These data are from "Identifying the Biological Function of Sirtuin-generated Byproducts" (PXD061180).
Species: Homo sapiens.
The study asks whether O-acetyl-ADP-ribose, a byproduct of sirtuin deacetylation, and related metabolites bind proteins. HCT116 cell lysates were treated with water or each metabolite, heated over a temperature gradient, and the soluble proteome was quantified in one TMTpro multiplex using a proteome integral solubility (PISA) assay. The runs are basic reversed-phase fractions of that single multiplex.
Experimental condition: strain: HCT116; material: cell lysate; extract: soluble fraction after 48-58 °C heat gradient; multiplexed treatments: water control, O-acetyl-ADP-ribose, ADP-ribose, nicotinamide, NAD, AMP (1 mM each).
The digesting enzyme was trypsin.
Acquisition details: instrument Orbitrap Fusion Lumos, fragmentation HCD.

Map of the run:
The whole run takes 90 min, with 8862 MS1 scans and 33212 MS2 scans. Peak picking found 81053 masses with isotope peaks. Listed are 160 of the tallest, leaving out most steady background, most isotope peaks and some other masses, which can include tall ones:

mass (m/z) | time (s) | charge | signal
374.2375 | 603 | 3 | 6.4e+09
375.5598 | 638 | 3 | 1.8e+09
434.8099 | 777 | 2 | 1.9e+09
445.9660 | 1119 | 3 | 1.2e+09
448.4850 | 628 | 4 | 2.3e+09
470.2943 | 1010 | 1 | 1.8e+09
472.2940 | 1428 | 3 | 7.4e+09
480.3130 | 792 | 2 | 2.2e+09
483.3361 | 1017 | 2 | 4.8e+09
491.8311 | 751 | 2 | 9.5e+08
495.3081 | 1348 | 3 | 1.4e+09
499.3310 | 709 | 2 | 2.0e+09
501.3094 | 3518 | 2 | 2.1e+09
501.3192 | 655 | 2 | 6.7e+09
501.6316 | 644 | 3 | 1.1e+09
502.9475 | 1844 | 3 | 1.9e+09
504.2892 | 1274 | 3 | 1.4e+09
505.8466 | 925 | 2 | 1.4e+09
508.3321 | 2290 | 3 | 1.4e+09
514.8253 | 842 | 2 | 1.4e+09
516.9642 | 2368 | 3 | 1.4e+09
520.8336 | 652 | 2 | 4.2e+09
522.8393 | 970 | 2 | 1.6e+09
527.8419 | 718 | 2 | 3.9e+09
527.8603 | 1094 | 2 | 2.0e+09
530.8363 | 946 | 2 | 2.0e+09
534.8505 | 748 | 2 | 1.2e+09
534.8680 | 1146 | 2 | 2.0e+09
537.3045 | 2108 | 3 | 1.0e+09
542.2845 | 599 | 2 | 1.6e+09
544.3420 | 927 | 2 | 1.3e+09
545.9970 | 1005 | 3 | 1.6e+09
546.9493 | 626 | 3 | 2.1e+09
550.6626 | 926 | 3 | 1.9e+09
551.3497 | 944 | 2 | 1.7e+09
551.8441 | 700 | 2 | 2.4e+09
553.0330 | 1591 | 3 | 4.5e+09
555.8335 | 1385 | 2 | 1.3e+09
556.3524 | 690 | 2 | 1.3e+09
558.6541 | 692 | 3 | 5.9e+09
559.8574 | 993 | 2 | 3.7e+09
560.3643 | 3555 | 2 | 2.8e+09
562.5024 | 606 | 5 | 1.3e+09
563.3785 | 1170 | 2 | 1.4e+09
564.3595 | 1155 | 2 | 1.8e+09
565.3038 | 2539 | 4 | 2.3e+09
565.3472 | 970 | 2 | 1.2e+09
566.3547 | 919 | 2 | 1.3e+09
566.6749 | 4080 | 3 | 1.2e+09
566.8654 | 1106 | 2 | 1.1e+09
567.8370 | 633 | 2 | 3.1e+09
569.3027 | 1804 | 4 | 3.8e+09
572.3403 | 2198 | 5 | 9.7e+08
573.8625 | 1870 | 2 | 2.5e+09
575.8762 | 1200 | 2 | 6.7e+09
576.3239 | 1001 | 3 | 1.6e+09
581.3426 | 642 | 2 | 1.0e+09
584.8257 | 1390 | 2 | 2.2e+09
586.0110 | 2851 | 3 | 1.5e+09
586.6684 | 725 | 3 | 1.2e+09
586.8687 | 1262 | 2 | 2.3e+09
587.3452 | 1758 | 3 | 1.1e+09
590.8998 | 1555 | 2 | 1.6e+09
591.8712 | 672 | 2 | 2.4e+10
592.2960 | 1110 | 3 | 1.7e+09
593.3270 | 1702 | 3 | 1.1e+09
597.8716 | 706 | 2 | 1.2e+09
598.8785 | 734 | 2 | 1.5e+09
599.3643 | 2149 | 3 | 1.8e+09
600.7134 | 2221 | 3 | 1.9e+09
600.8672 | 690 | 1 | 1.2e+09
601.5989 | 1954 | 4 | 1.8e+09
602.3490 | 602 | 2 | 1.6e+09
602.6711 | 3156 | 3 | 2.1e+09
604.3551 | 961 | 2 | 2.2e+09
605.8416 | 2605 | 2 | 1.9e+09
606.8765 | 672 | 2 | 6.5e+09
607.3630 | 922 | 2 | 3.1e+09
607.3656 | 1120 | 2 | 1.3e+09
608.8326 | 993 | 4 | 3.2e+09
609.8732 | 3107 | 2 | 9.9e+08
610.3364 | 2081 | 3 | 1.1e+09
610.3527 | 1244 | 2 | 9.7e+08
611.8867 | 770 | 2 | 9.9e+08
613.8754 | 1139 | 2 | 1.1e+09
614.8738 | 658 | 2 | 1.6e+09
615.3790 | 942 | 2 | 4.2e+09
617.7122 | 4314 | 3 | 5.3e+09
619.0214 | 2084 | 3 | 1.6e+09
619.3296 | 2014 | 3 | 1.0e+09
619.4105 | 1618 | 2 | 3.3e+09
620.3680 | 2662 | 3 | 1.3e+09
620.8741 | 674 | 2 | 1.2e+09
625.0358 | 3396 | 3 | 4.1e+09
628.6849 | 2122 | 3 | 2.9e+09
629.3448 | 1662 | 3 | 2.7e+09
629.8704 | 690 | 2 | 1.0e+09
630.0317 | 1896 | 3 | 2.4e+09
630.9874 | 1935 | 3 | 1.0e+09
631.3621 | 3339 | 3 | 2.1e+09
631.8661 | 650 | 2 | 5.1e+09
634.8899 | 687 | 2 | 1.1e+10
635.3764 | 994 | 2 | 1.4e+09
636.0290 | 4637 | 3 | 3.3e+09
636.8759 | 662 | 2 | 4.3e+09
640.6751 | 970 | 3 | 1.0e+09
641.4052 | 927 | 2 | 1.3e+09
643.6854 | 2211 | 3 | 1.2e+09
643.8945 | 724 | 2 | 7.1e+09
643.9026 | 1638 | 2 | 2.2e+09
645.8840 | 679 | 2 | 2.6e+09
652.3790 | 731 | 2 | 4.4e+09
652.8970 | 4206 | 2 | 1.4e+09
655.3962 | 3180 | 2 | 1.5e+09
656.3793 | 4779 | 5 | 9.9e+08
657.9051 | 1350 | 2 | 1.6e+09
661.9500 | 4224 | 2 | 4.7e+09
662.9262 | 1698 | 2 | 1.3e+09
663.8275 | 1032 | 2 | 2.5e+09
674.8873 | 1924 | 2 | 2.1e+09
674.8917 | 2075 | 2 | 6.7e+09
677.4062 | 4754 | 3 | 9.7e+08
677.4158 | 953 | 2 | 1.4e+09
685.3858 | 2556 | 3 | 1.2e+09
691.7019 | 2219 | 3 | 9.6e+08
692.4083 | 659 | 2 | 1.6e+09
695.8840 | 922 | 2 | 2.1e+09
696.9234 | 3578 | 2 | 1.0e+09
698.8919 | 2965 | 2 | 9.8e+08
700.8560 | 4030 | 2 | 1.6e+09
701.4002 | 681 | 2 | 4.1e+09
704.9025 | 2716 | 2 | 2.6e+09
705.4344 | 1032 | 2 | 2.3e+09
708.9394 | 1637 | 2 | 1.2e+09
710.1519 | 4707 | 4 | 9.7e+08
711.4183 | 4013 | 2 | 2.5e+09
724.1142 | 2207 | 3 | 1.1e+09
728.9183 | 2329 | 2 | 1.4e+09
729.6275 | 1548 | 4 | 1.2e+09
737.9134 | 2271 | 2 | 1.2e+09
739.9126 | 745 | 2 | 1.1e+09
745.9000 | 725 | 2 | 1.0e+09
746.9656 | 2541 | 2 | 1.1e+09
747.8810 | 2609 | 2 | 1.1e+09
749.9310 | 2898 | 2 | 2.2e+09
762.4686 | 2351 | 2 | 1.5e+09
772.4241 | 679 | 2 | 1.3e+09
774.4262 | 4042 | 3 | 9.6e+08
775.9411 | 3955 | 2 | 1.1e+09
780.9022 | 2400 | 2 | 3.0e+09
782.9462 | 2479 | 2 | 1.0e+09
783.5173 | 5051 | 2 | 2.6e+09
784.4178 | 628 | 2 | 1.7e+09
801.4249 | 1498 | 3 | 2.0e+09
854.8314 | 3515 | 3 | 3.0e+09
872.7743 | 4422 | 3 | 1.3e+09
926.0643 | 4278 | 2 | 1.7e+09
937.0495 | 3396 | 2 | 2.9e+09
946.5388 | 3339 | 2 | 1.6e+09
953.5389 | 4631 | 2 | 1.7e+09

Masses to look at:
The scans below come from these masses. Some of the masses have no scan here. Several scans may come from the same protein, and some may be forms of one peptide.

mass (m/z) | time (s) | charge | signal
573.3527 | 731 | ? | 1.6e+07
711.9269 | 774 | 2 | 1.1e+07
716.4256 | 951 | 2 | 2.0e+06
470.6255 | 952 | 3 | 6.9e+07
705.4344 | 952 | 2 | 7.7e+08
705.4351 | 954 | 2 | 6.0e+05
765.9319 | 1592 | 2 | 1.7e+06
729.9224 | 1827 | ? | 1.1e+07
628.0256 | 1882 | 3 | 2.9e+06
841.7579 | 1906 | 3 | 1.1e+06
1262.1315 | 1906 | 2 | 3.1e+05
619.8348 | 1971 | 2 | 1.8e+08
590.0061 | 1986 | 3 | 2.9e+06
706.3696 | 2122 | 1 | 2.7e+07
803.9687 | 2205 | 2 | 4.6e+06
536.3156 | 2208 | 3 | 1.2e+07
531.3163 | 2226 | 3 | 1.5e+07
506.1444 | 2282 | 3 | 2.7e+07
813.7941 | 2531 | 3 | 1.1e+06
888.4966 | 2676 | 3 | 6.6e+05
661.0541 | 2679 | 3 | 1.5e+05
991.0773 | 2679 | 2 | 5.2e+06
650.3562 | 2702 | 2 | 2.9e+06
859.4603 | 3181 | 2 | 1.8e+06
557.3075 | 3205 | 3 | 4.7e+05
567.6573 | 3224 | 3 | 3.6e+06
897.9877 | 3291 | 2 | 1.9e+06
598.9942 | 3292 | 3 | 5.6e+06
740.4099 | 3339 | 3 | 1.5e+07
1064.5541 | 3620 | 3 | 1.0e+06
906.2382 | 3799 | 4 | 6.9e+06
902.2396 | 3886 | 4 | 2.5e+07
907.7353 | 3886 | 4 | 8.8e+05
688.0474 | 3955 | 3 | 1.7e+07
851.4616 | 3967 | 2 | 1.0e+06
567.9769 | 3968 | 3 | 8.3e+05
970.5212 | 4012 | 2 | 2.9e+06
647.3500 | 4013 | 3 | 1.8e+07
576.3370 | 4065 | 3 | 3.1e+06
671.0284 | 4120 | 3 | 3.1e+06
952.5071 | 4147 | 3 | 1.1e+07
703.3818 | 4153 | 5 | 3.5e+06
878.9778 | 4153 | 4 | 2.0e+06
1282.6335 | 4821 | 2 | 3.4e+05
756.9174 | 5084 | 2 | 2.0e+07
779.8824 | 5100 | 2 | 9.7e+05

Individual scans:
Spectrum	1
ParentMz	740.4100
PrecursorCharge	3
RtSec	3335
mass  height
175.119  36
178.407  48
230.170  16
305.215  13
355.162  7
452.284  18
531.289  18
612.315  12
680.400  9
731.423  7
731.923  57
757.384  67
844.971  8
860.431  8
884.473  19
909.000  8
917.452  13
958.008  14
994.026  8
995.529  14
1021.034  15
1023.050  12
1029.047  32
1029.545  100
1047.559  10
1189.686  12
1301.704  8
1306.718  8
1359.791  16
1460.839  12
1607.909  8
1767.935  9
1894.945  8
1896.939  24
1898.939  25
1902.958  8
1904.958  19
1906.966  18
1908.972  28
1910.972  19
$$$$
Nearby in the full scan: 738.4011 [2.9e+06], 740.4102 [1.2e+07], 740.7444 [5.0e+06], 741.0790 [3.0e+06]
Peptide: [TMTpro]-FC[Carbamidomethyl]FTGLK[TMTpro]PEQVER
Conf.: firm, 99%
Protein: Aspartate aminotransferase, mitochondrial (GOT2, P00505)
What each peak is: 175.119 y1, 531.289 y4, 757.384 y6, 1189.686 y7, 1359.791 y9, 680.400 y9^2, 1460.839 y10, 1607.909 y11, 1767.935 y12, 884.473 y12^2, 452.284 b1, 612.315 b2, 860.431 b4, 917.452 b5, 731.923 b7^2, 844.971 b9^2, 909.000 b10^2, 1023.050 b12^2, 355.162 PEQ internal, 305.215 whole tag

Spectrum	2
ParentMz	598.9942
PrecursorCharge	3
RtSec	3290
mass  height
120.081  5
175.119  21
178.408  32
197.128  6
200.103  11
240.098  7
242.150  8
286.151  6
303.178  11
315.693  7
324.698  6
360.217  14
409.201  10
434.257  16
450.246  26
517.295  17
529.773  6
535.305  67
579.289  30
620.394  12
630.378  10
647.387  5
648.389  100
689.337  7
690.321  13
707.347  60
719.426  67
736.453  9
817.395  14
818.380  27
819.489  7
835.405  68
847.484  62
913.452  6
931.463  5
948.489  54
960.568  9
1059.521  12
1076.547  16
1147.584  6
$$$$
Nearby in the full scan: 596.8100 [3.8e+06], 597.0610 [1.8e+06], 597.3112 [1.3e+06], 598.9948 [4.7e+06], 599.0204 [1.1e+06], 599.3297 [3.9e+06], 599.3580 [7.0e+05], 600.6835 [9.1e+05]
Peptide: [TMTpro]-ETLAQLQQEFQR
Conf.: firm, 99%
Protein: Prefoldin subunit 6 (PFDN6, O15212)
What each peak is: 175.119 y1, 303.178 y2, 450.246 y3, 579.289 y4, 707.347 y5, 835.405 y6, 948.489 y7, 1076.547 y8, 1147.584 y9, 434.257 b1, 535.305 b2, 648.389 b3, 719.426 b4, 847.484 b5, 960.568 b6, 286.151 y2-NH3, 689.337 y5-H2O, 690.321 y5-NH3, 817.395 y6-H2O, 818.380 y6-NH3, 409.201 y6-H2O^2, 931.463 y7-NH3, 1059.521 y8-NH3, 529.773 y8-H2O^2, 517.295 b2-H2O, 630.378 b3-H2O, 620.394 a3, 819.489 a5, 200.103 AQ internal, 242.150 QL internal, 120.081 immonium F

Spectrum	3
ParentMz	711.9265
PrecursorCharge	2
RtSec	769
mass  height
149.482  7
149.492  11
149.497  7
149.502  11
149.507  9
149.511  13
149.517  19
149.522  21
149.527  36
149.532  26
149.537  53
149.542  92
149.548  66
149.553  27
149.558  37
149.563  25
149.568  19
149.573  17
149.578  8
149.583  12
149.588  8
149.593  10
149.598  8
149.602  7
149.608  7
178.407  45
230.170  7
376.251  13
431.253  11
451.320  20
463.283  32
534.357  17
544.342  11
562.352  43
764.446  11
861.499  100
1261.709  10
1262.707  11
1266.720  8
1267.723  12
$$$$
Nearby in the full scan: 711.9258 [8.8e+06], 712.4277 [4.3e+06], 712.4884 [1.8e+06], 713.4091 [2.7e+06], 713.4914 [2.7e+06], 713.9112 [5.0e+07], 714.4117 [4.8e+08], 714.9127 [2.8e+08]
Peptide: [TMTpro]-ASVPPTDK[TMTpro]
Conf.: firm, 99%
Protein: Prefoldin subunit 3 (VBP1, P61758)
What each peak is: 451.320 y1, 764.446 y4, 861.499 y5, 431.253 y5^2, 376.251 b1, 463.283 b2, 562.352 b3, 544.342 b3-H2O, 534.357 a3

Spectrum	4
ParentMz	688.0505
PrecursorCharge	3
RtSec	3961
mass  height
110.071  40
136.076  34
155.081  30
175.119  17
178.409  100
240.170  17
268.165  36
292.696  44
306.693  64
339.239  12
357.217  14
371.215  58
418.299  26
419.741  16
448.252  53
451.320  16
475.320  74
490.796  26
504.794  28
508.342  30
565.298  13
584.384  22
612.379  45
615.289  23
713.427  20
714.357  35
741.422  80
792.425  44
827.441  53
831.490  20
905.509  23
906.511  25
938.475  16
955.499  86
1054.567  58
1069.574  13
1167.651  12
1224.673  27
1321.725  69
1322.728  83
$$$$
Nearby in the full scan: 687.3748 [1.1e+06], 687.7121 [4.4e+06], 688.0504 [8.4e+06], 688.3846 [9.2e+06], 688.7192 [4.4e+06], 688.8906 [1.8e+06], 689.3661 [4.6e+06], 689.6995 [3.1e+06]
Peptide: [TMTpro]-LGHEPGLVQLVNYYR
Conf.: firm, 99%
Protein: Tubulin--tyrosine ligase (TTL, Q8NG68)
What each peak is: 175.119 y1, 615.289 y4, 714.357 y5, 827.441 y6, 955.499 y7, 1054.567 y8, 1167.651 y9, 1224.673 y10, 1321.725 y11, 418.299 b1, 475.320 b2, 612.379 b3, 306.693 b3^2, 741.422 b4, 371.215 b4^2, 419.741 b5^2, 448.252 b6^2, 504.794 b7^2, 938.475 y7-NH3, 584.384 a3, 713.427 a4, 155.081 PG internal, 268.165 PGL internal, 110.071 immonium H, 136.076 immonium Y, 1322.728 y11 iso1

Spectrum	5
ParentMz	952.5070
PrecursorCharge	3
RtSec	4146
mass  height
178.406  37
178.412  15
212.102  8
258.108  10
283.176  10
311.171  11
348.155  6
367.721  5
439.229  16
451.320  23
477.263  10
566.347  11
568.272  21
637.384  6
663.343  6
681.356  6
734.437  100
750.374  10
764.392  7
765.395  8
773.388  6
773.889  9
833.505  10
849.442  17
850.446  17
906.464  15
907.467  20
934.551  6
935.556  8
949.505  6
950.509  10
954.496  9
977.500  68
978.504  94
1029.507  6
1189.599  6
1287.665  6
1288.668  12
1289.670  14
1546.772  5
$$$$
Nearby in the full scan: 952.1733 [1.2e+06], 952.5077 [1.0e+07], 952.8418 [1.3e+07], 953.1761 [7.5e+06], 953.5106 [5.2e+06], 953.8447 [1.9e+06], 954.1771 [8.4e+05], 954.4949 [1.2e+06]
Peptide: [TMTpro]-GDWSVGAPGGVQEITYTVPADK[TMTpro]
Conf.: firm, 99%
Protein: Far upstream element-binding protein 3 (FUBP3, Q96I24)
What each peak is: 451.320 y1, 566.347 y2, 637.384 y3, 734.437 y4, 367.721 y4^2, 833.505 y5, 934.551 y6, 477.263 b2, 663.343 b3, 750.374 b4, 849.442 b5, 906.464 b6, 977.500 b7, 1287.665 b11, 949.505 a7, 212.102 PGG internal, 258.108 QE internal, 311.171 PGGV internal, 439.229 PGGVQ internal, 568.272 PGGVQE internal, 850.446 b5 iso1

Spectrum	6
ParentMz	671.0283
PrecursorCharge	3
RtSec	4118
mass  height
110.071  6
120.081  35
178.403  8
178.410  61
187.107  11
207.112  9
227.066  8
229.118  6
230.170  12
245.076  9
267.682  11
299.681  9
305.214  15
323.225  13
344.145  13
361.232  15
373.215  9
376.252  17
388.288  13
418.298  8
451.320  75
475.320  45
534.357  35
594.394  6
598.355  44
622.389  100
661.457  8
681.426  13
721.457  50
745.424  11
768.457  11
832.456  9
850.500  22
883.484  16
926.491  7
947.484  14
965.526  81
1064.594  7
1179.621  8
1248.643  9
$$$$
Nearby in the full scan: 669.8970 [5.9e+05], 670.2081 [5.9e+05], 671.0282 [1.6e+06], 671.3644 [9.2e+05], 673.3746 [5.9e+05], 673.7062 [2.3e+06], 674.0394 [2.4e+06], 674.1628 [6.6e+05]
Peptide: [TMTpro]-AVFVEDVDSFM[Oxidation]K[TMTpro]
Conf.: firm, 99%
Protein: Prefoldin subunit 3 (VBP1, P61758)
What each peak is: 451.320 y1, 598.355 y2, 299.681 y2^2, 745.424 y3, 373.215 y3^2, 832.456 y4, 947.484 y5, 376.252 b1, 475.320 b2, 622.389 b3, 721.457 b4, 850.500 b5, 965.526 b6, 1064.594 b7, 1179.621 b8, 534.357 y2-CH4SO, 267.682 y2-CH4SO^2, 681.426 y3-CH4SO, 768.457 y4-CH4SO, 883.484 y5-CH4SO, 1248.643 b9-H2O, 594.394 a3, 227.066 ED-H2O internal, 229.118 VE internal, 245.076 ED internal, 344.145 VED internal, 120.081 immonium F, 305.214 whole tag

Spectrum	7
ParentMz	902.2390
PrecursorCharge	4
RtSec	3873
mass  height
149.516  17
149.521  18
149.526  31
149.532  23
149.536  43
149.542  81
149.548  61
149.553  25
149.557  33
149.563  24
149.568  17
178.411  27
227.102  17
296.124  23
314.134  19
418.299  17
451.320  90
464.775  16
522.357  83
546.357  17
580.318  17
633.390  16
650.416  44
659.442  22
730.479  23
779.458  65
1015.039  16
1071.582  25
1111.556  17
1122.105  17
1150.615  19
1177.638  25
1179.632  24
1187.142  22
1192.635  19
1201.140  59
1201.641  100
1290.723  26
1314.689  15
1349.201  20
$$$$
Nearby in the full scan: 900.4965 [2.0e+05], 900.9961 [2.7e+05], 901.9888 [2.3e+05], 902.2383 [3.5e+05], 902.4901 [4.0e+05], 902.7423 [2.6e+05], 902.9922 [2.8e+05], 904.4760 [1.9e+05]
Peptide: [TMTpro]-IQIASESSGIPERPC[Carbamidomethyl]VLTGTPESIEQAK[TMTpro]
Conf.: firm, 99%
Protein: Far upstream element-binding protein 3 (FUBP3, Q96I24)
What each peak is: 451.320 y1, 522.357 y2, 650.416 y3, 779.458 y4, 418.299 b1, 546.357 b2, 659.442 b3, 730.479 b4, 1177.638 b9, 1290.723 b10, 1015.039 b16^2, 1071.582 b17^2, 1122.105 b18^2, 1150.615 b19^2, 1201.140 b20^2, 633.390 y3-NH3, 1192.635 b20-NH3^2, 1349.201 b23-NH3^2, 227.102 PE internal, 296.124 PES-H2O internal, 314.134 PES internal, 1201.641 b20^2 iso1

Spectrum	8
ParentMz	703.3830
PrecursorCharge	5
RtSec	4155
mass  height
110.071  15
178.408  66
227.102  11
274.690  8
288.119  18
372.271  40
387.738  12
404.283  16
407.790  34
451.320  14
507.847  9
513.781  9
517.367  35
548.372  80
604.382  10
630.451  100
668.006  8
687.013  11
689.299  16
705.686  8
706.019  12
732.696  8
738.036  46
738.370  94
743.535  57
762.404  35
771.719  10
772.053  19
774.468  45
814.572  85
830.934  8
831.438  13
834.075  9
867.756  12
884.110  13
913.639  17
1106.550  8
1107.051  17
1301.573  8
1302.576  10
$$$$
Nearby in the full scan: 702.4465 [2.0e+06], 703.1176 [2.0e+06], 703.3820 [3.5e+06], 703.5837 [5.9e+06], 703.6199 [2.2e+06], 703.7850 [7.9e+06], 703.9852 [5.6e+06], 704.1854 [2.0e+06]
Peptide: [TMTpro]-VILLAVTGETPGGPNEHPATLDDHPEPK[TMTpro]
Conf.: firm, 99%
Protein: FYVE, RhoGEF and PH domain-containing protein 4 (FGD4, Q96M96)
What each peak is: 451.320 y1, 548.372 y2, 274.690 y2^2, 774.468 y4, 387.738 y4^2, 513.781 y6^2, 762.404 y11^2, 830.934 y12^2, 705.686 y17^3, 1106.550 y18^2, 738.036 y18^3, 771.719 y19^3, 404.283 b1, 517.367 b2, 630.451 b3, 743.535 b4, 814.572 b5, 913.639 b6, 227.102 PE internal, 288.119 TGE internal, 110.071 immonium H, 706.019 y17^3 iso1, 738.370 y18^3 iso1, 772.053 y19^3 iso1, 831.438 y12^2 iso1, 1107.051 y18^2 iso1

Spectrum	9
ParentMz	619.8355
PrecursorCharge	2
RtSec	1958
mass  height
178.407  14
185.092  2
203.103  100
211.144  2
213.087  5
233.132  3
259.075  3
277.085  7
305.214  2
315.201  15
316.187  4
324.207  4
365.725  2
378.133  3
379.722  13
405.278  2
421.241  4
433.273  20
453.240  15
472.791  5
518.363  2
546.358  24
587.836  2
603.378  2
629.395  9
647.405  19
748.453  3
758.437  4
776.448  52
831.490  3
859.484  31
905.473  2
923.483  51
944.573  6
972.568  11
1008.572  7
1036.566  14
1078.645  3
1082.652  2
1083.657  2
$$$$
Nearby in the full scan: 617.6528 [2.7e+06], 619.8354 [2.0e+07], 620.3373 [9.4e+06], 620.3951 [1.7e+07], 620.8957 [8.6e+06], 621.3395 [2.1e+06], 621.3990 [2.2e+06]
Peptide: no confident match

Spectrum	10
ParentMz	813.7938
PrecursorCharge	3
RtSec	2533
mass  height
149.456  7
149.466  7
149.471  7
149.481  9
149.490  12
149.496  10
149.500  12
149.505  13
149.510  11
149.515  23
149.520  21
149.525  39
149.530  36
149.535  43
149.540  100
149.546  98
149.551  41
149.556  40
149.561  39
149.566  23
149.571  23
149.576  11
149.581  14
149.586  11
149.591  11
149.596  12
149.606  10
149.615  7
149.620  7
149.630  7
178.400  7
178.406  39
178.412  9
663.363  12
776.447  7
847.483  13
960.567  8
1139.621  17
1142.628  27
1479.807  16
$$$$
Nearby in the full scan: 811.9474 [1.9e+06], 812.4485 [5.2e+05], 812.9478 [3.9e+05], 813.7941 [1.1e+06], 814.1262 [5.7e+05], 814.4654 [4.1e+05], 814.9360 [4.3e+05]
Peptide: [TMTpro]-ASAELALGENSEVLK[TMTpro]SGR
Conf.: tentative, 60%
Protein: Aspartate aminotransferase, mitochondrial (GOT2, P00505), if the peptide is right
What each peak is: 1479.807 y11, 663.363 b4, 776.447 b5, 847.483 b6, 960.567 b7

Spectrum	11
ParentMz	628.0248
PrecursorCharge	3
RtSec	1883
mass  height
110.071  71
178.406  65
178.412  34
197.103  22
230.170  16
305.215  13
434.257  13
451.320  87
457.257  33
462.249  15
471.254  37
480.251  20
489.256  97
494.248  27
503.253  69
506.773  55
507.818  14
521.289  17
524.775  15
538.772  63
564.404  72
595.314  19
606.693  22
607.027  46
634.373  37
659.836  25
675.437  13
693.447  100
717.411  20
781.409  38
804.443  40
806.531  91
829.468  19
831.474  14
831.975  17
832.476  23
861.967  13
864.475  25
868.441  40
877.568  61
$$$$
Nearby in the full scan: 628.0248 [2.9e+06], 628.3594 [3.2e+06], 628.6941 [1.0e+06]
Peptide: [TMTpro]-ESLM[Oxidation]SHAIELK[TMTpro]
Conf.: firm, 99%
Protein: Phospholipase A-2-activating protein (PLAA, Q9Y263)
What each peak is: 451.320 y1, 564.404 y2, 693.447 y3, 806.531 y4, 877.568 y5, 507.818 y6^2, 434.257 b1, 521.289 b2, 634.373 b3, 781.409 b4, 868.441 b5, 503.253 b6^2, 538.772 b7^2, 595.314 b8^2, 659.836 b9^2, 675.437 y3-H2O, 717.411 b4-CH4SO, 804.443 b5-CH4SO, 494.248 b6-H2O^2, 606.693 prec-CH4SO^3, 110.071 immonium H, 305.215 whole tag, 607.027 prec-CH4SO^3 iso1

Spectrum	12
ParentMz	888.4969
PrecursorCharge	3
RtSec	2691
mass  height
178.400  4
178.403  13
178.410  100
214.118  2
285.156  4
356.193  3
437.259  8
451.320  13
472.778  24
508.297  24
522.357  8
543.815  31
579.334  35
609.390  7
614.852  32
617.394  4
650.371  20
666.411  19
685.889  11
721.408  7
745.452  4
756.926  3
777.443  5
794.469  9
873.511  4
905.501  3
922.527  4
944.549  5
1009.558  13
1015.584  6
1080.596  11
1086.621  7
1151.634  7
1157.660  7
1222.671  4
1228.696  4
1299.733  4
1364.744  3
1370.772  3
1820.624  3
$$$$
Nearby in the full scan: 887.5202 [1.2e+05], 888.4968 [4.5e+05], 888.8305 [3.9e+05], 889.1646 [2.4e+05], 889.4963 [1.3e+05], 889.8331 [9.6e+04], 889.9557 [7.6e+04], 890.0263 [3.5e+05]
Peptide: [TMTpro]-LAQQQAAAAAAAAAAASQQGSAK[TMTpro]
Conf.: firm, 99%
Protein: F-box-like/WD repeat-containing protein TBL1XR1 (TBL1XR1, Q9BZK7)
What each peak is: 451.320 y1, 522.357 y2, 609.390 y3, 666.411 y4, 794.469 y5, 922.527 y6, 1009.558 y7, 1080.596 y8, 1151.634 y9, 1222.671 y10, 1364.744 y12, 617.394 b3, 745.452 b4, 873.511 b5, 944.549 b6, 1015.584 b7, 1086.621 b8, 1157.660 b9, 1228.696 b10, 1299.733 b11, 1370.772 b12, 777.443 y5-NH3, 905.501 y6-NH3, 214.118 AAA internal, 285.156 AAAA internal

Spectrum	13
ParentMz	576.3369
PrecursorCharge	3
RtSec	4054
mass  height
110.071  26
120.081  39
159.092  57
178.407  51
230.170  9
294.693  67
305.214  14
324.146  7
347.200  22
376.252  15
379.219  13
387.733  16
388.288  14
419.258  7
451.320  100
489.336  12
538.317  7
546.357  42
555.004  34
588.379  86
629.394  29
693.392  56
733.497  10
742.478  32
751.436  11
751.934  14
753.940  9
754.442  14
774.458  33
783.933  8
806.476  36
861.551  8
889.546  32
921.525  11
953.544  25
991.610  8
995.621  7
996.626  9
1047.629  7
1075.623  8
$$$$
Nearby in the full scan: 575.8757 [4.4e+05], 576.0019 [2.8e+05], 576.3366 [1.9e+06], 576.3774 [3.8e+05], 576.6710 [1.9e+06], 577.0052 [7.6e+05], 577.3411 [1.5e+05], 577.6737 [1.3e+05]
Peptide: [TMTpro]-ALGM[Oxidation]LFWHK[TMTpro]
Conf.: firm, 99%
Protein: REST corepressor 3 (RCOR3, Q9P2K3) (or a close relative)
What each peak is: 451.320 y1, 588.379 y2, 294.693 y2^2, 774.458 y3, 387.733 y3^2, 921.525 y4, 376.252 b1, 489.336 b2, 546.357 b3, 693.392 b4, 806.476 b5, 953.544 b6, 379.219 y3-NH3^2, 629.394 b4-CH4SO, 742.478 b5-CH4SO, 889.546 b6-CH4SO, 1075.623 b7-CH4SO, 555.004 prec-CH4SO^3, 324.146 WH internal, 110.071 immonium H, 120.081 immonium F, 159.092 immonium W, 305.214 whole tag

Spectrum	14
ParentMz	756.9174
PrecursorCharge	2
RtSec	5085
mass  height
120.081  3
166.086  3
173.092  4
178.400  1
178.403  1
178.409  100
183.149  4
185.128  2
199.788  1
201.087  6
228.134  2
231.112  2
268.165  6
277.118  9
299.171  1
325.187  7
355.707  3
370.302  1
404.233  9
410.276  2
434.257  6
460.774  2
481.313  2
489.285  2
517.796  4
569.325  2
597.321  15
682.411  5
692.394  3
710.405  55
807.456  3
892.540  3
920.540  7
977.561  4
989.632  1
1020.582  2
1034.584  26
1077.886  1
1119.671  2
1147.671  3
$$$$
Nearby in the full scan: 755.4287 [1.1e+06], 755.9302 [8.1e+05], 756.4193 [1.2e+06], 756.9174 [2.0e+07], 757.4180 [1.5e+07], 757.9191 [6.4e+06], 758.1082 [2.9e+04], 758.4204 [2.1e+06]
Peptide: [TMTpro]-EYLPIGGLAEF
Conf.: firm, 99%
Protein: Aspartate aminotransferase, mitochondrial (GOT2, P00505)
What each peak is: 166.086 y1, 434.257 b1, 597.321 b2, 710.405 b3, 807.456 b4, 920.540 b5, 977.561 b6, 1034.584 b7, 1147.671 b8, 277.118 y2-H2O, 692.394 b3-H2O, 569.325 a2, 682.411 a3, 892.540 a5, 1119.671 a8, 173.092 AE-CO internal, 185.128 LA internal, 201.087 AE internal, 228.134 IGG internal, 268.165 PIG internal, 299.171 GGLA internal, 325.187 PIGG internal, 120.081 immonium F

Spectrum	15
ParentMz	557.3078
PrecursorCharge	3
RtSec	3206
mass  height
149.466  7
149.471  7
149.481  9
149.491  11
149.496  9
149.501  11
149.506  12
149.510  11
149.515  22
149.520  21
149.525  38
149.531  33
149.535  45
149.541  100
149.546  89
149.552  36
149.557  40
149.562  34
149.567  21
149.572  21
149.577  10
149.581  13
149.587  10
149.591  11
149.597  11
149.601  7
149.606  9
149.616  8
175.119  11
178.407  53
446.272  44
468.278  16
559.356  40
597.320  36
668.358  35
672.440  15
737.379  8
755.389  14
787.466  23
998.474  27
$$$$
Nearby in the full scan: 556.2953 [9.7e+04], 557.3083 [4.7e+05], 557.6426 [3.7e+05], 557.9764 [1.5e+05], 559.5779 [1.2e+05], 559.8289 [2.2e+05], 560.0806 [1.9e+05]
Peptide: [TMTpro]-YEASQDLLGTLR
Conf.: firm, 99%
Protein: Rootletin (CROCC, Q5TZA2) (or a close relative)
What each peak is: 175.119 y1, 446.272 y4, 559.356 y5, 672.440 y6, 787.466 y7, 468.278 b1, 597.320 b2, 668.358 b3, 755.389 b4, 998.474 b6, 737.379 b4-H2O

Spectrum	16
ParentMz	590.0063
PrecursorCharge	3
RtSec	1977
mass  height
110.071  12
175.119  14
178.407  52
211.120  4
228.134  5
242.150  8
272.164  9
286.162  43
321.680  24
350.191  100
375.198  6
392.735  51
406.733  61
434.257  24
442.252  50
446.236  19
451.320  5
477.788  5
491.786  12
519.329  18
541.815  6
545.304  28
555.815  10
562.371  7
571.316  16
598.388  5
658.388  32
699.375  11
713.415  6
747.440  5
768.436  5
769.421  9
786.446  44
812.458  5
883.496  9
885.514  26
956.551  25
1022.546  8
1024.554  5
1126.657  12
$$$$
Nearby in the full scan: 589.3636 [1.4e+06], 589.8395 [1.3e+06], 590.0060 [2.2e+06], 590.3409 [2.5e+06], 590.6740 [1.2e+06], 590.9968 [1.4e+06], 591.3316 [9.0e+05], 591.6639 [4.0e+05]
Peptide: [TMTpro]-EHAGLAVQLVAAER
Conf.: firm, 99%
Protein: Rootletin (CROCC, Q5TZA2)
What each peak is: 175.119 y1, 375.198 y3, 446.236 y4, 545.304 y5, 658.388 y6, 786.446 y7, 885.514 y8, 956.551 y9, 1126.657 y11, 434.257 b1, 571.316 b2, 286.162 b2^2, 321.680 b3^2, 699.375 b4, 350.191 b4^2, 812.458 b5, 406.733 b5^2, 883.496 b6, 442.252 b6^2, 491.786 b7^2, 555.815 b8^2, 768.436 y7-H2O, 769.421 y7-NH3, 228.134 VQ internal, 242.150 QL internal, 110.071 immonium H

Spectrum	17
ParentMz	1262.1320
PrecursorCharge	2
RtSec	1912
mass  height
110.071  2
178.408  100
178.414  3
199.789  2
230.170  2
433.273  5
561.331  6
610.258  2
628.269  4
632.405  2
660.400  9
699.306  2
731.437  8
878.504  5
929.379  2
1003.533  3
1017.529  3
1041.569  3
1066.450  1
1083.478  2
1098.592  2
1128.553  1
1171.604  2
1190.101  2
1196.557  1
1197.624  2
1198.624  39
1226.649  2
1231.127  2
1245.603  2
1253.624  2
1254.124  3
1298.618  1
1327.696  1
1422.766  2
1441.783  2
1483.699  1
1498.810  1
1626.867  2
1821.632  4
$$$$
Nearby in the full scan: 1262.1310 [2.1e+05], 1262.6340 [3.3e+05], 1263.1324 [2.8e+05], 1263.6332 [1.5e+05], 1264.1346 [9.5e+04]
Peptide: [TMTpro]-QQVAFYGQTLGQAQAHSQEQ
Conf.: firm, 99%
Protein: Far upstream element-binding protein 3 (FUBP3, Q96I24)
What each peak is: 628.269 y5, 699.306 y6, 1083.478 y10, 1196.557 y11, 433.273 b1, 561.331 b2, 660.400 b3, 731.437 b4, 878.504 b5, 1041.569 b6, 1098.592 b7, 1226.649 b8, 1327.696 b9, 610.258 y5-H2O, 1066.450 y10-NH3, 1422.766 b10-H2O, 632.405 a3, 1253.624 prec-NH3^2, 110.071 immonium H, 1254.124 prec-NH3^2 iso1

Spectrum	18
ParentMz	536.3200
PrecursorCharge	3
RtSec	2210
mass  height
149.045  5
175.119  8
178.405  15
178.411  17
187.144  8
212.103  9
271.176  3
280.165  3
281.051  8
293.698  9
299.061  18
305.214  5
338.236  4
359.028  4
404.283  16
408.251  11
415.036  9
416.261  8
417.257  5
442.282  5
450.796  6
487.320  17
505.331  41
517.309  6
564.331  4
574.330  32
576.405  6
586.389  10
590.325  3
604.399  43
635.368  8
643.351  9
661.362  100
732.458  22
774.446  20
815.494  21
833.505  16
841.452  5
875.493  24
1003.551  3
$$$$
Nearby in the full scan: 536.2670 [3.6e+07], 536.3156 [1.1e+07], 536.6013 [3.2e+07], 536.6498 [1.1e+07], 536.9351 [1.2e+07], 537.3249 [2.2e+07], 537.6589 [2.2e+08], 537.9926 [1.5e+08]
Peptide: [TMTpro]-VTVQTISGTGALR
Conf.: firm, 99%
Protein: Aspartate aminotransferase, mitochondrial (GOT2, P00505)
What each peak is: 175.119 y1, 416.261 y4, 517.309 y5, 574.330 y6, 661.362 y7, 774.446 y8, 875.493 y9, 1003.551 y10, 404.283 b1, 505.331 b2, 604.399 b3, 732.458 b4, 833.505 b5, 271.176 y2-NH3, 643.351 y7-H2O, 487.320 b2-H2O, 586.389 b3-H2O, 815.494 b5-H2O, 576.405 a3, 305.214 whole tag

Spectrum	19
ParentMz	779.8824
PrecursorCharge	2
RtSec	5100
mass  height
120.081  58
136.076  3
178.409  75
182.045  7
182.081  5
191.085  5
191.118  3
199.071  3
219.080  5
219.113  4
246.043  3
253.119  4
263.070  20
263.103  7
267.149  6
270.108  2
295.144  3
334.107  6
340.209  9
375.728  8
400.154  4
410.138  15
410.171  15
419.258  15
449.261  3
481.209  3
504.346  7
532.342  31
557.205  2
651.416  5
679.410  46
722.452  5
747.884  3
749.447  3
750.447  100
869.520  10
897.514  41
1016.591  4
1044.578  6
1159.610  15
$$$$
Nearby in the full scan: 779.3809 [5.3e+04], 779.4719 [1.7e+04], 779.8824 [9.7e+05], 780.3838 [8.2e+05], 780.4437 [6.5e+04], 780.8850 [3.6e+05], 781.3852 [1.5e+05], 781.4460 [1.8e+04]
Peptide: [TMTpro]-NLFAFFDM[Oxidation]AY
Conf.: firm, 99%
Protein: Aspartate aminotransferase, mitochondrial (GOT2, P00505)
What each peak is: 182.081 y1, 253.119 y2, 400.154 y3, 419.258 b1, 532.342 b2, 679.410 b3, 750.447 b4, 897.514 b5, 1044.578 b6, 1159.610 b7, 504.346 a2, 651.416 a3, 722.452 a4, 869.520 a5, 1016.591 a6, 747.884 prec-CH4SO^2, 191.085 M[Oxidation]A-CO internal, 191.118 FA-CO internal, 219.080 M[Oxidation]A internal, 219.113 FA internal, 263.070 DM[Oxidation] internal, 263.103 FD internal, 267.149 FF-CO internal, 295.144 FF internal, 334.107 DM[Oxidation]A internal, 410.138 FDM[Oxidation] internal, 410.171 FFD internal, 481.209 AFFD internal, 557.205 FFDM[Oxidation] internal, 120.081 immonium F, 136.076 immonium Y

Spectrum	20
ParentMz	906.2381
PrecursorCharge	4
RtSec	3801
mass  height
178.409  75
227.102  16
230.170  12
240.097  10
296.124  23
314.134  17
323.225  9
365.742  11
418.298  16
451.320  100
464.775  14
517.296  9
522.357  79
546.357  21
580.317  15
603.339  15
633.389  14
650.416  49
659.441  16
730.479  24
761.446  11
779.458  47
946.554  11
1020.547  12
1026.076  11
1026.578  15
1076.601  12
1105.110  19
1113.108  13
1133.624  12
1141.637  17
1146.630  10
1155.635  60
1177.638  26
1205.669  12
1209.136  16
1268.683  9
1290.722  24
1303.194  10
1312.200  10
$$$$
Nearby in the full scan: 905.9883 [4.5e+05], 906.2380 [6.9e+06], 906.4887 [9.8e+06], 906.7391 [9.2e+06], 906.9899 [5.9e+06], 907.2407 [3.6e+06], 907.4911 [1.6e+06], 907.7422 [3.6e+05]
Peptide: [TMTpro]-IQIASESSGIPERP[Oxidation]C[Carbamidomethyl]VLTGTPESIEQAK[TMTpro]
Conf.: speculative, 20%
Alternatives: [TMTpro]-IQIASESSGIP[Oxidation]ERPC[Carbamidomethyl]VLTGTPESIEQAK[TMTpro] (speculative, 20%)
Same sequence; the site is what is uncertain.
Protein: Far upstream element-binding protein 3 (FUBP3, Q96I24), if the peptide is right
What each peak is for the first candidate: 451.320 y1, 522.357 y2, 650.416 y3, 779.458 y4, 1205.669 y8, 603.339 y8^2, 418.298 b1, 546.357 b2, 659.441 b3, 730.479 b4, 946.554 b6, 1177.638 b9, 1290.722 b10, 1209.136 b20^2, 633.389 y3-NH3, 761.446 y4-H2O, 227.102 PE internal, 296.124 PES-H2O internal, 314.134 PES internal

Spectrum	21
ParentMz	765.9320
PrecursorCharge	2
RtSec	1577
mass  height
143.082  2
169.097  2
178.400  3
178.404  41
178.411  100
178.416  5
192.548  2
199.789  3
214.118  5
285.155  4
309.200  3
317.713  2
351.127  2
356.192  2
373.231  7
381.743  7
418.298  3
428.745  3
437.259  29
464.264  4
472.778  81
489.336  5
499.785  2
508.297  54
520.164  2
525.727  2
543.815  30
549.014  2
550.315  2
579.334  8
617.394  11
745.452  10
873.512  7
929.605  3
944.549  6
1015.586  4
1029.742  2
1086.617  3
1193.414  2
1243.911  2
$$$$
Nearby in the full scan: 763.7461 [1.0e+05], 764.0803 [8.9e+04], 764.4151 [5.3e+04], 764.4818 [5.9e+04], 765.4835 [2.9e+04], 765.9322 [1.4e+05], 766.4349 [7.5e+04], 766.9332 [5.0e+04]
Relative to scan 12, this peptide measures about 1132.62 Da lighter. Shared peaks include scan 12's b3, b4, b5, b6, b7 and b8.
Peptide: [TMTpro]-LAQQQAAAAAAAAA
Conf.: good, 90%
Protein: F-box-like/WD repeat-containing protein TBL1XR1 (TBL1XR1, Q9BZK7)
What each peak is: 418.298 b1, 489.336 b2, 617.394 b3, 745.452 b4, 873.512 b5, 944.549 b6, 1015.586 b7, 1086.617 b8, 143.082 y2-H2O, 214.118 y3-H2O, 285.155 y4-H2O

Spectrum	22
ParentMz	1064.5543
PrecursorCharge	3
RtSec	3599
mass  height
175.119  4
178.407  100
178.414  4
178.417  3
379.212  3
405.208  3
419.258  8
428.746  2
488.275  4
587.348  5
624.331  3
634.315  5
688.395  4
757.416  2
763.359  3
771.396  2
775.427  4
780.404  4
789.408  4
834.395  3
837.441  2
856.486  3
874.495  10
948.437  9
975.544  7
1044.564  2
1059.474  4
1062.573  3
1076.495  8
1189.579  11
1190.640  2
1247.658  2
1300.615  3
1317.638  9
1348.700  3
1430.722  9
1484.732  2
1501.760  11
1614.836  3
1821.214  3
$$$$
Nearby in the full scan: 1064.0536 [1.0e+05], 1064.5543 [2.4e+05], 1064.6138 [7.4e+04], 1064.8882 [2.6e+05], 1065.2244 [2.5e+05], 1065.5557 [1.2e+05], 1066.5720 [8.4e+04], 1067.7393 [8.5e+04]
Peptide: [TMTpro]-NPATSVTSQGTQTLALQLQNAETQTER
Conf.: firm, 99%
Protein: Activating molecule in BECN1-regulated autophagy protein 1 (AMBRA1, Q9C0C7)
What each peak is: 175.119 y1, 405.208 y3, 634.315 y5, 763.359 y6, 834.395 y7, 948.437 y8, 1076.495 y9, 1189.579 y10, 1317.638 y11, 1430.722 y12, 1501.760 y13, 1614.836 y14, 419.258 b1, 587.348 b3, 688.395 b4, 775.427 b5, 874.495 b6, 975.544 b7, 1062.573 b8, 1190.640 b9, 1247.658 b10, 1348.700 b11, 1059.474 y9-NH3, 1300.615 y11-NH3, 1484.732 y13-NH3, 757.416 b5-H2O, 856.486 b6-H2O, 1044.564 b8-H2O

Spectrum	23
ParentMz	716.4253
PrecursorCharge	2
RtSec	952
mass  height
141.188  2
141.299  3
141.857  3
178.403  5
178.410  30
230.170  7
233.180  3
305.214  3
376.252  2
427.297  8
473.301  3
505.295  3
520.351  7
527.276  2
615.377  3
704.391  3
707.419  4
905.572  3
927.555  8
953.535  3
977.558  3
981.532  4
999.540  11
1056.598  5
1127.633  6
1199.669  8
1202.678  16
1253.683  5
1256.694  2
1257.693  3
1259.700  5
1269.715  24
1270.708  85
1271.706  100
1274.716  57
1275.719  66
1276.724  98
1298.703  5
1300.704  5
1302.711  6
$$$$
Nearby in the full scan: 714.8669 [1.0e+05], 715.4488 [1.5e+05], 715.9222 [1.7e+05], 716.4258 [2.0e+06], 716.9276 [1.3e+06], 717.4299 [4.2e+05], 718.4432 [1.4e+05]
Peptide: none found

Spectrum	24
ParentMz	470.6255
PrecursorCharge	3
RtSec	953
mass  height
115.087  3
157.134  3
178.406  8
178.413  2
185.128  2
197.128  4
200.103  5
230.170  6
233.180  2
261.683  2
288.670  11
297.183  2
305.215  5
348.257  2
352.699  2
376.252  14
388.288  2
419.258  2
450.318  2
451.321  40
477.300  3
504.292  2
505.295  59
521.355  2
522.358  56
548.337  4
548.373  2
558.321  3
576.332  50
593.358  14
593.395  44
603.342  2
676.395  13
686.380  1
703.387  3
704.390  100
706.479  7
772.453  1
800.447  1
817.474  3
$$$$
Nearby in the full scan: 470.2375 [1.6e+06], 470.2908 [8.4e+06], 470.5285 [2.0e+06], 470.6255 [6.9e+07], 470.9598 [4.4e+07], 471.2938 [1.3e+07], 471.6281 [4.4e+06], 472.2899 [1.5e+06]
Peptide: [TMTpro]-AEAQIAAK[TMTpro]
Conf.: firm, 99%
Protein: Aspartate aminotransferase, mitochondrial (GOT2, P00505)
What each peak is: 451.321 y1, 522.358 y2, 261.683 y2^2, 593.395 y3, 706.479 y4, 376.252 b1, 505.295 b2, 576.332 b3, 704.390 b4, 817.474 b5, 558.321 b3-H2O, 686.380 b4-H2O, 800.447 b5-NH3, 348.257 a1, 477.300 a2, 548.337 a3, 676.395 a4, 157.134 IA-CO internal, 185.128 IA internal, 200.103 AQ internal, 305.215 whole tag

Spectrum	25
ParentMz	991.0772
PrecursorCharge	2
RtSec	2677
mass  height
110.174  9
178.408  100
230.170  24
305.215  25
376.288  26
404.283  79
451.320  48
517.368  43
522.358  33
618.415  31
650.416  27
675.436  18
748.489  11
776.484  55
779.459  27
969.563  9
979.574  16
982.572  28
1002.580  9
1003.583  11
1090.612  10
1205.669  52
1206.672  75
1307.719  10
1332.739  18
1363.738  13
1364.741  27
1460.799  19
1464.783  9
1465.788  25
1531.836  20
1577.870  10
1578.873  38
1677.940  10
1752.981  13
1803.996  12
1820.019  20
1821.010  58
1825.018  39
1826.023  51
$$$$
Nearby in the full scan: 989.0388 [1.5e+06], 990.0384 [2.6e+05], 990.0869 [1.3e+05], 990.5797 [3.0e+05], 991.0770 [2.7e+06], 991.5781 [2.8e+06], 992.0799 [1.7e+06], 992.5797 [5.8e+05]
Against scan 7, this peptide measures about 1624.79 Da lighter. Shared peaks include scan 7's y1, y2, y3 and y4.
Peptide: [TMTpro]-VLTGTPESIEQAK[TMTpro]
Conf.: firm, 99%
Protein: Far upstream element-binding protein 3 (FUBP3, Q96I24)
What each peak is: 451.320 y1, 522.358 y2, 650.416 y3, 779.459 y4, 979.574 y6, 1205.669 y8, 1363.738 y10, 1464.783 y11, 1577.870 y12, 404.283 b1, 517.368 b2, 618.415 b3, 675.436 b4, 776.484 b5, 1002.580 b7, 1090.612 y7-H2O, 376.288 a1, 748.489 a5, 982.572 prec-NH3^2, 305.215 whole tag, 1003.583 b7 iso1, 1206.672 y8 iso1

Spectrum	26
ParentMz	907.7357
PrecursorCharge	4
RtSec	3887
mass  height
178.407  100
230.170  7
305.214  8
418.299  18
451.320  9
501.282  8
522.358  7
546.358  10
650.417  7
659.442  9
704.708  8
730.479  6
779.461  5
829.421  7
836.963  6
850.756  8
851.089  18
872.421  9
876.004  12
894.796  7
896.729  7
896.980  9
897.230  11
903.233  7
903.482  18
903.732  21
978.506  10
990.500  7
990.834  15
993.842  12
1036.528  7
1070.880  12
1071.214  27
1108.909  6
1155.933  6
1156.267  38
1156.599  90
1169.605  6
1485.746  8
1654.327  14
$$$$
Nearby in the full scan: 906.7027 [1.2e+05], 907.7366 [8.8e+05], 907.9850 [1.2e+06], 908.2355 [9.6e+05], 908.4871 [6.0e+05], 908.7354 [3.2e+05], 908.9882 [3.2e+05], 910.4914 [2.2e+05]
Peptide: [TMTpro]-IQIASESSGIPERPC[Carbamidomethyl]VLTGTPESIEQAK[TMTpro] plus a sodium ion in place of a proton (+21.982 Da), site not determined
Conf.: tentative, 40%
Protein: Far upstream element-binding protein 3 (FUBP3, Q96I24), if the peptide is right
What each peak is: 451.320 y1, 522.358 y2, 650.417 y3, 779.461 y4, 978.506 y15^2, 704.708 y16^3, 1169.605 y18^2, 894.796 y22^3, 990.500 y25^3, 1070.880 y27^3, 418.299 b1, 546.358 b2, 659.442 b3, 730.479 b4, 836.963 b13^2, 903.233 prec-H2O^4, 903.482 prec-NH3^4, 305.214 whole tag, 903.732 prec-NH3^4 iso1, 990.834 y25^3 iso1, 1071.214 y27^3 iso1

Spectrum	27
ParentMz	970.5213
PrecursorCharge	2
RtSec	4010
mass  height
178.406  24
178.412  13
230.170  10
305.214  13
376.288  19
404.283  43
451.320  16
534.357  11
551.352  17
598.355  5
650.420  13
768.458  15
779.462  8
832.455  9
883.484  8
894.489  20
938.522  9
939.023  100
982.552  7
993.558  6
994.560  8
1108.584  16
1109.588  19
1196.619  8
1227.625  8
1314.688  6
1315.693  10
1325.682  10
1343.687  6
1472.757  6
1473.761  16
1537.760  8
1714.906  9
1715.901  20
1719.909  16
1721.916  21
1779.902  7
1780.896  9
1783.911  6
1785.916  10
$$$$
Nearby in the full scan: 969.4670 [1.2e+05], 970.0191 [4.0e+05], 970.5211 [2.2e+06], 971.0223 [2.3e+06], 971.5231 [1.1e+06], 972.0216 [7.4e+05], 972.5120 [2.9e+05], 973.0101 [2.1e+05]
Compared with scan 6, the neutral mass is about 71.04 Da lighter. Recurring here: that scan's y1, y2 and y4. Shifted by that mass: that scan's b2 to 404.283 (b1 here), b3 to 551.352 (b2 here), b4 to 650.420 (b3 here), b5 to 779.462 (b4 here), b6 to 894.489 (b5 here).
Peptide: [TMTpro]-VFVEDVDSFM[Oxidation]K[TMTpro]
Conf.: firm, 99%
Protein: Prefoldin subunit 3 (VBP1, P61758)
What each peak is: 451.320 y1, 598.355 y2, 832.455 y4, 404.283 b1, 551.352 b2, 650.420 b3, 779.462 b4, 894.489 b5, 993.558 b6, 1108.584 b7, 534.357 y2-CH4SO, 768.458 y4-CH4SO, 883.484 y5-CH4SO, 982.552 y6-CH4SO, 1325.682 y9-CH4SO, 1472.757 y10-CH4SO, 376.288 a1, 938.522 prec-CH4SO^2, 305.214 whole tag, 994.560 b6 iso1, 1109.588 b7 iso1

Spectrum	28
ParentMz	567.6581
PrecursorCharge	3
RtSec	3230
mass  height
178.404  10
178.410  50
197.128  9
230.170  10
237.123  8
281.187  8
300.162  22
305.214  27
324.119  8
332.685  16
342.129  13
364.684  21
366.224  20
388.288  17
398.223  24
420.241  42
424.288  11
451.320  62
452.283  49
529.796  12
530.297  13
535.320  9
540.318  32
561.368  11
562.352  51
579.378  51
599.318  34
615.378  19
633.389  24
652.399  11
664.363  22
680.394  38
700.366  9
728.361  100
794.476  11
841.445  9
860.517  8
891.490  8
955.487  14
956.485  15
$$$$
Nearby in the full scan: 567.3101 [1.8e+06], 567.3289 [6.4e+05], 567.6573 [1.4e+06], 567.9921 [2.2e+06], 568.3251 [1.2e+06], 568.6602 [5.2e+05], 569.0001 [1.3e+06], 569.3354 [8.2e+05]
Peptide: unassigned

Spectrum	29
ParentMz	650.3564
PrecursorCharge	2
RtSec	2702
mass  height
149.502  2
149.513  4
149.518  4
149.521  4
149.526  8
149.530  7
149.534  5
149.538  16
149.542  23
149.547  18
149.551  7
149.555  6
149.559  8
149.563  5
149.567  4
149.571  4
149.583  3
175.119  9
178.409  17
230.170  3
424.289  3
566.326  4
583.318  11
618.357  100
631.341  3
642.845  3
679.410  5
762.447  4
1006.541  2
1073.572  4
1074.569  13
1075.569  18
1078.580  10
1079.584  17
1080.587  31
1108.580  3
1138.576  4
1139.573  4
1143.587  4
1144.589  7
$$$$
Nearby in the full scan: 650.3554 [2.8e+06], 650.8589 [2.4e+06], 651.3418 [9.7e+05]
Peptide: [TMTpro]-FNLM[Oxidation]LGER
Conf.: good, 90%
Protein: Tubulin--tyrosine ligase (TTL, Q8NG68)
What each peak is: 175.119 y1, 566.326 b2, 679.410 b3, 762.447 b4-CH4SO, 1108.580 b7-NH3, 424.289 a1, 618.357 prec-CH4SO^2

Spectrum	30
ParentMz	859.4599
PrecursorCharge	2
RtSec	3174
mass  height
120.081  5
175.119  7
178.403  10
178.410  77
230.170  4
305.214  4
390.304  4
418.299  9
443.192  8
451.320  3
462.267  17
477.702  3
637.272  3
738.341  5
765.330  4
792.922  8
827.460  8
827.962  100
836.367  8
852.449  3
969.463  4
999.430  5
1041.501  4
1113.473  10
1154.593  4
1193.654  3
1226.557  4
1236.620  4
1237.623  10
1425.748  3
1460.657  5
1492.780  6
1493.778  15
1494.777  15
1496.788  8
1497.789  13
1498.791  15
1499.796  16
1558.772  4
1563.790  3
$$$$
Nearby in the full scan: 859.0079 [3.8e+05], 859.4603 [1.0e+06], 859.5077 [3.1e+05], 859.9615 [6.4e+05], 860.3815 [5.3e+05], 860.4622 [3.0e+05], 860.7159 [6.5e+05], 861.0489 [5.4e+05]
Peptide: [TMTpro]-LM[Oxidation]LASASFDSTVR
Conf.: fair, 75%
Protein: F-box-like/WD repeat-containing protein TBL1XR1 (TBL1XR1, Q9BZK7) (or a close relative), if the peptide is right
What each peak is: 175.119 y1, 462.267 y4, 969.463 y9, 418.299 b1, 1236.620 y12-CH4SO, 390.304 a1, 827.460 prec-CH4SO^2, 120.081 immonium F, 305.214 whole tag

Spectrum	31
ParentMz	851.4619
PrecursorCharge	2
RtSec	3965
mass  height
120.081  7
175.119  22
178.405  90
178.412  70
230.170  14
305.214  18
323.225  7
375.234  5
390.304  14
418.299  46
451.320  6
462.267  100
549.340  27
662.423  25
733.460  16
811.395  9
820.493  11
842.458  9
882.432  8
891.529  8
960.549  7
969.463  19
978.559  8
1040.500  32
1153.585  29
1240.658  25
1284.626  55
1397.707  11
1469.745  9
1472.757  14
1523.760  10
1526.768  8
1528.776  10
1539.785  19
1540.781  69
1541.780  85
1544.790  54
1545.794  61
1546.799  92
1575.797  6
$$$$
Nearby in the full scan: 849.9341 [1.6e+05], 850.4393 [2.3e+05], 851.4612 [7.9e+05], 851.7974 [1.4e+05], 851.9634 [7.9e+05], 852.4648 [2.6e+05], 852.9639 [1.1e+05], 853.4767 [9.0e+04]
Peptide: [TMTpro]-LMLASASFDSTVR
Conf.: firm, 98%
Protein: F-box-like/WD repeat-containing protein TBL1XR1 (TBL1XR1, Q9BZK7) (or a close relative)
What each peak is: 175.119 y1, 375.234 y3, 462.267 y4, 811.395 y7, 882.432 y8, 969.463 y9, 1040.500 y10, 1153.585 y11, 1284.626 y12, 418.299 b1, 549.340 b2, 662.423 b3, 733.460 b4, 820.493 b5, 891.529 b6, 978.559 b7, 1240.658 b9, 960.549 b7-H2O, 390.304 a1, 842.458 prec-H2O^2, 120.081 immonium F, 305.214 whole tag

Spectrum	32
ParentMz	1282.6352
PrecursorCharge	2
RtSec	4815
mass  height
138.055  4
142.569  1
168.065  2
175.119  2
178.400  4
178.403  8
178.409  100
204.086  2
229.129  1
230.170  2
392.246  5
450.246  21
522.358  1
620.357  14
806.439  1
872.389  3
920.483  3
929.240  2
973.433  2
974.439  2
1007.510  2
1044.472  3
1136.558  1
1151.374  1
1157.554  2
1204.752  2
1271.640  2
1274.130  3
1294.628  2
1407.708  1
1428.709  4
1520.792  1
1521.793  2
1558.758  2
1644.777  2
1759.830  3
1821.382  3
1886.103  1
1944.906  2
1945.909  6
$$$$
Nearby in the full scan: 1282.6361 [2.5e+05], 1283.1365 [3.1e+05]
Peptide: [TMTpro]-SLDWNSEGTLLATGSYDGFAR
Conf.: firm, 99%
Protein: F-box-like/WD repeat-containing protein TBL1XR1 (TBL1XR1, Q9BZK7)
What each peak is: 175.119 y1, 450.246 y4, 872.389 y8, 973.433 y9, 1044.472 y10, 1157.554 y11, 1428.709 y14, 1644.777 y16, 1944.906 y18, 392.246 b1, 620.357 b3, 806.439 b4, 920.483 b5, 1007.510 b6, 1136.558 b7, 1294.628 b9, 1407.708 b10, 1520.792 b11, 229.129 y2-NH3, 1274.130 prec-NH3^2, 974.439 y9 iso1, 1521.793 b11 iso1

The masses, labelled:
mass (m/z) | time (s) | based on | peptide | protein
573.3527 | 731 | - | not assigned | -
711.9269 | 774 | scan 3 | [TMTpro]-ASVPPTDK[TMTpro] | VBP1
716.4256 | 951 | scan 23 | not assigned | -
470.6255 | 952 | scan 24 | [TMTpro]-AEAQIAAK[TMTpro] | GOT2
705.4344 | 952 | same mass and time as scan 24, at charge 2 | [TMTpro]-AEAQIAAK[TMTpro] | GOT2
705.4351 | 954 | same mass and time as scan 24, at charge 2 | [TMTpro]-AEAQIAAK[TMTpro] | GOT2
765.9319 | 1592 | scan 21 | [TMTpro]-LAQQQAAAAAAAAA | TBL1XR1
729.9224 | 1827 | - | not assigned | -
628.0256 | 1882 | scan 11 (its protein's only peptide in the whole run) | [TMTpro]-ESLM[Oxidation]SHAIELK[TMTpro] | PLAA (rests on one peptide)
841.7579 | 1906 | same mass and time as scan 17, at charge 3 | [TMTpro]-QQVAFYGQTLGQAQAHSQEQ | FUBP3
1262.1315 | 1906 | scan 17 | [TMTpro]-QQVAFYGQTLGQAQAHSQEQ | FUBP3
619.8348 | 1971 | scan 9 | not assigned | -
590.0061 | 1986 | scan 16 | [TMTpro]-EHAGLAVQLVAAER | CROCC
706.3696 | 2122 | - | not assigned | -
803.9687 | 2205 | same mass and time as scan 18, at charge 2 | [TMTpro]-VTVQTISGTGALR | GOT2
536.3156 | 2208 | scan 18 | [TMTpro]-VTVQTISGTGALR | GOT2
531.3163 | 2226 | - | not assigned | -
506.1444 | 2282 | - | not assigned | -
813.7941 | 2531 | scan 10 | [TMTpro]-ASAELALGENSEVLK[TMTpro]SGR (uncertain) | GOT2, if the peptide is right
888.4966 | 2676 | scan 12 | [TMTpro]-LAQQQAAAAAAAAAAASQQGSAK[TMTpro] | TBL1XR1
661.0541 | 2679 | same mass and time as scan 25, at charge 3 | [TMTpro]-VLTGTPESIEQAK[TMTpro] | FUBP3
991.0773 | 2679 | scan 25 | [TMTpro]-VLTGTPESIEQAK[TMTpro] | FUBP3
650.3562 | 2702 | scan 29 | [TMTpro]-FNLM[Oxidation]LGER | TTL
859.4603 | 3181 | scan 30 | [TMTpro]-LM[Oxidation]LASASFDSTVR (uncertain) | TBL1XR1 (or a close relative), if the peptide is right
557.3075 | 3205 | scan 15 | [TMTpro]-YEASQDLLGTLR | CROCC (or a close relative)
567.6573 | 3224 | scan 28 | not assigned | -
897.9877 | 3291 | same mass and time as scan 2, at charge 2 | [TMTpro]-ETLAQLQQEFQR | PFDN6
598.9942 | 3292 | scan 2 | [TMTpro]-ETLAQLQQEFQR | PFDN6
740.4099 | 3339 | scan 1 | [TMTpro]-FC[Carbamidomethyl]FTGLK[TMTpro]PEQVER | GOT2
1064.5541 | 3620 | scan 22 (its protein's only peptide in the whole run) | [TMTpro]-NPATSVTSQGTQTLALQLQNAETQTER | AMBRA1 (rests on one peptide)
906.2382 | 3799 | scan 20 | [TMTpro]-IQIASESSGIPERP[Oxidation]C[Carbamidomethyl]VLTGTPESIEQAK[TMTpro] (only a guess) | FUBP3, if the peptide is right
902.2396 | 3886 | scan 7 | [TMTpro]-IQIASESSGIPERPC[Carbamidomethyl]VLTGTPESIEQAK[TMTpro] | FUBP3
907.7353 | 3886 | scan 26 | [TMTpro]-IQIASESSGIPERPC[Carbamidomethyl]VLTGTPESIEQAK[TMTpro], carrying a sodium ion in place of a proton (+21.982 Da) at an undetermined site (only a guess) | FUBP3, if the peptide is right
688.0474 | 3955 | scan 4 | [TMTpro]-LGHEPGLVQLVNYYR | TTL
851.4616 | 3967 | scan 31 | [TMTpro]-LMLASASFDSTVR | TBL1XR1 (or a close relative)
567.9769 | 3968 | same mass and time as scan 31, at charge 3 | [TMTpro]-LMLASASFDSTVR | TBL1XR1 (or a close relative)
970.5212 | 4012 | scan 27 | [TMTpro]-VFVEDVDSFM[Oxidation]K[TMTpro] | VBP1
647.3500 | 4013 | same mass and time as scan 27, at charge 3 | [TMTpro]-VFVEDVDSFM[Oxidation]K[TMTpro] | VBP1
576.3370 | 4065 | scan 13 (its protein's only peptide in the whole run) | [TMTpro]-ALGM[Oxidation]LFWHK[TMTpro] | RCOR3 (or a close relative) (rests on one peptide)
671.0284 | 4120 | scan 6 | [TMTpro]-AVFVEDVDSFM[Oxidation]K[TMTpro] | VBP1
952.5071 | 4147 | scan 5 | [TMTpro]-GDWSVGAPGGVQEITYTVPADK[TMTpro] | FUBP3
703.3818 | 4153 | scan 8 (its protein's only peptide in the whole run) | [TMTpro]-VILLAVTGETPGGPNEHPATLDDHPEPK[TMTpro] | FGD4 (rests on one peptide)
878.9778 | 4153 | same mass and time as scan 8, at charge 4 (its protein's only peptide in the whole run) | [TMTpro]-VILLAVTGETPGGPNEHPATLDDHPEPK[TMTpro] | FGD4 (rests on one peptide)
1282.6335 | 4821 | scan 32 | [TMTpro]-SLDWNSEGTLLATGSYDGFAR | TBL1XR1
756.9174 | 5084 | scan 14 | [TMTpro]-EYLPIGGLAEF | GOT2
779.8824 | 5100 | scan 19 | [TMTpro]-NLFAFFDM[Oxidation]AY | GOT2

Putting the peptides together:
- Scans 1, 14, 18, 19 and 24: 5 peptides of Aspartate aminotransferase, mitochondrial (GOT2, P00505). These scans cover residues 83-90, 95-105, 127-139, 237-246 and 381-393 of its 430 residues. Scan 10 may belong here too.
- Scans 3, 6 and 27: 3 peptides of Prefoldin subunit 3 (VBP1, P61758). These scans cover residues 28-39 and 115-122 of its 197 residues.
- Scans 4 and 29: 2 peptides of Tubulin--tyrosine ligase (TTL, Q8NG68). These scans cover residues 37-44 and 52-66 of its 377 residues.
- Scans 5, 7, 17 and 25: 4 peptides of Far upstream element-binding protein 3 (FUBP3, Q96I24). These scans cover residues 111-138, 344-365 and 553-572 of its 572 residues. Scans 20 and 26 may belong here too.
- Scans 12, 21, 31 and 32: 4 peptides of F-box-like/WD repeat-containing protein TBL1XR1 (TBL1XR1, Q9BZK7). These scans cover residues 103-125, 230-250 and 413-425 of its 514 residues. 1 of the peptides could also come from a close relative. Scan 30 may belong here too.
- Scans 15 and 16: 2 peptides of Rootletin (CROCC, Q5TZA2). These scans cover residues 542-553 and 877-890 of its 2017 residues. 1 of the peptides could also come from a close relative.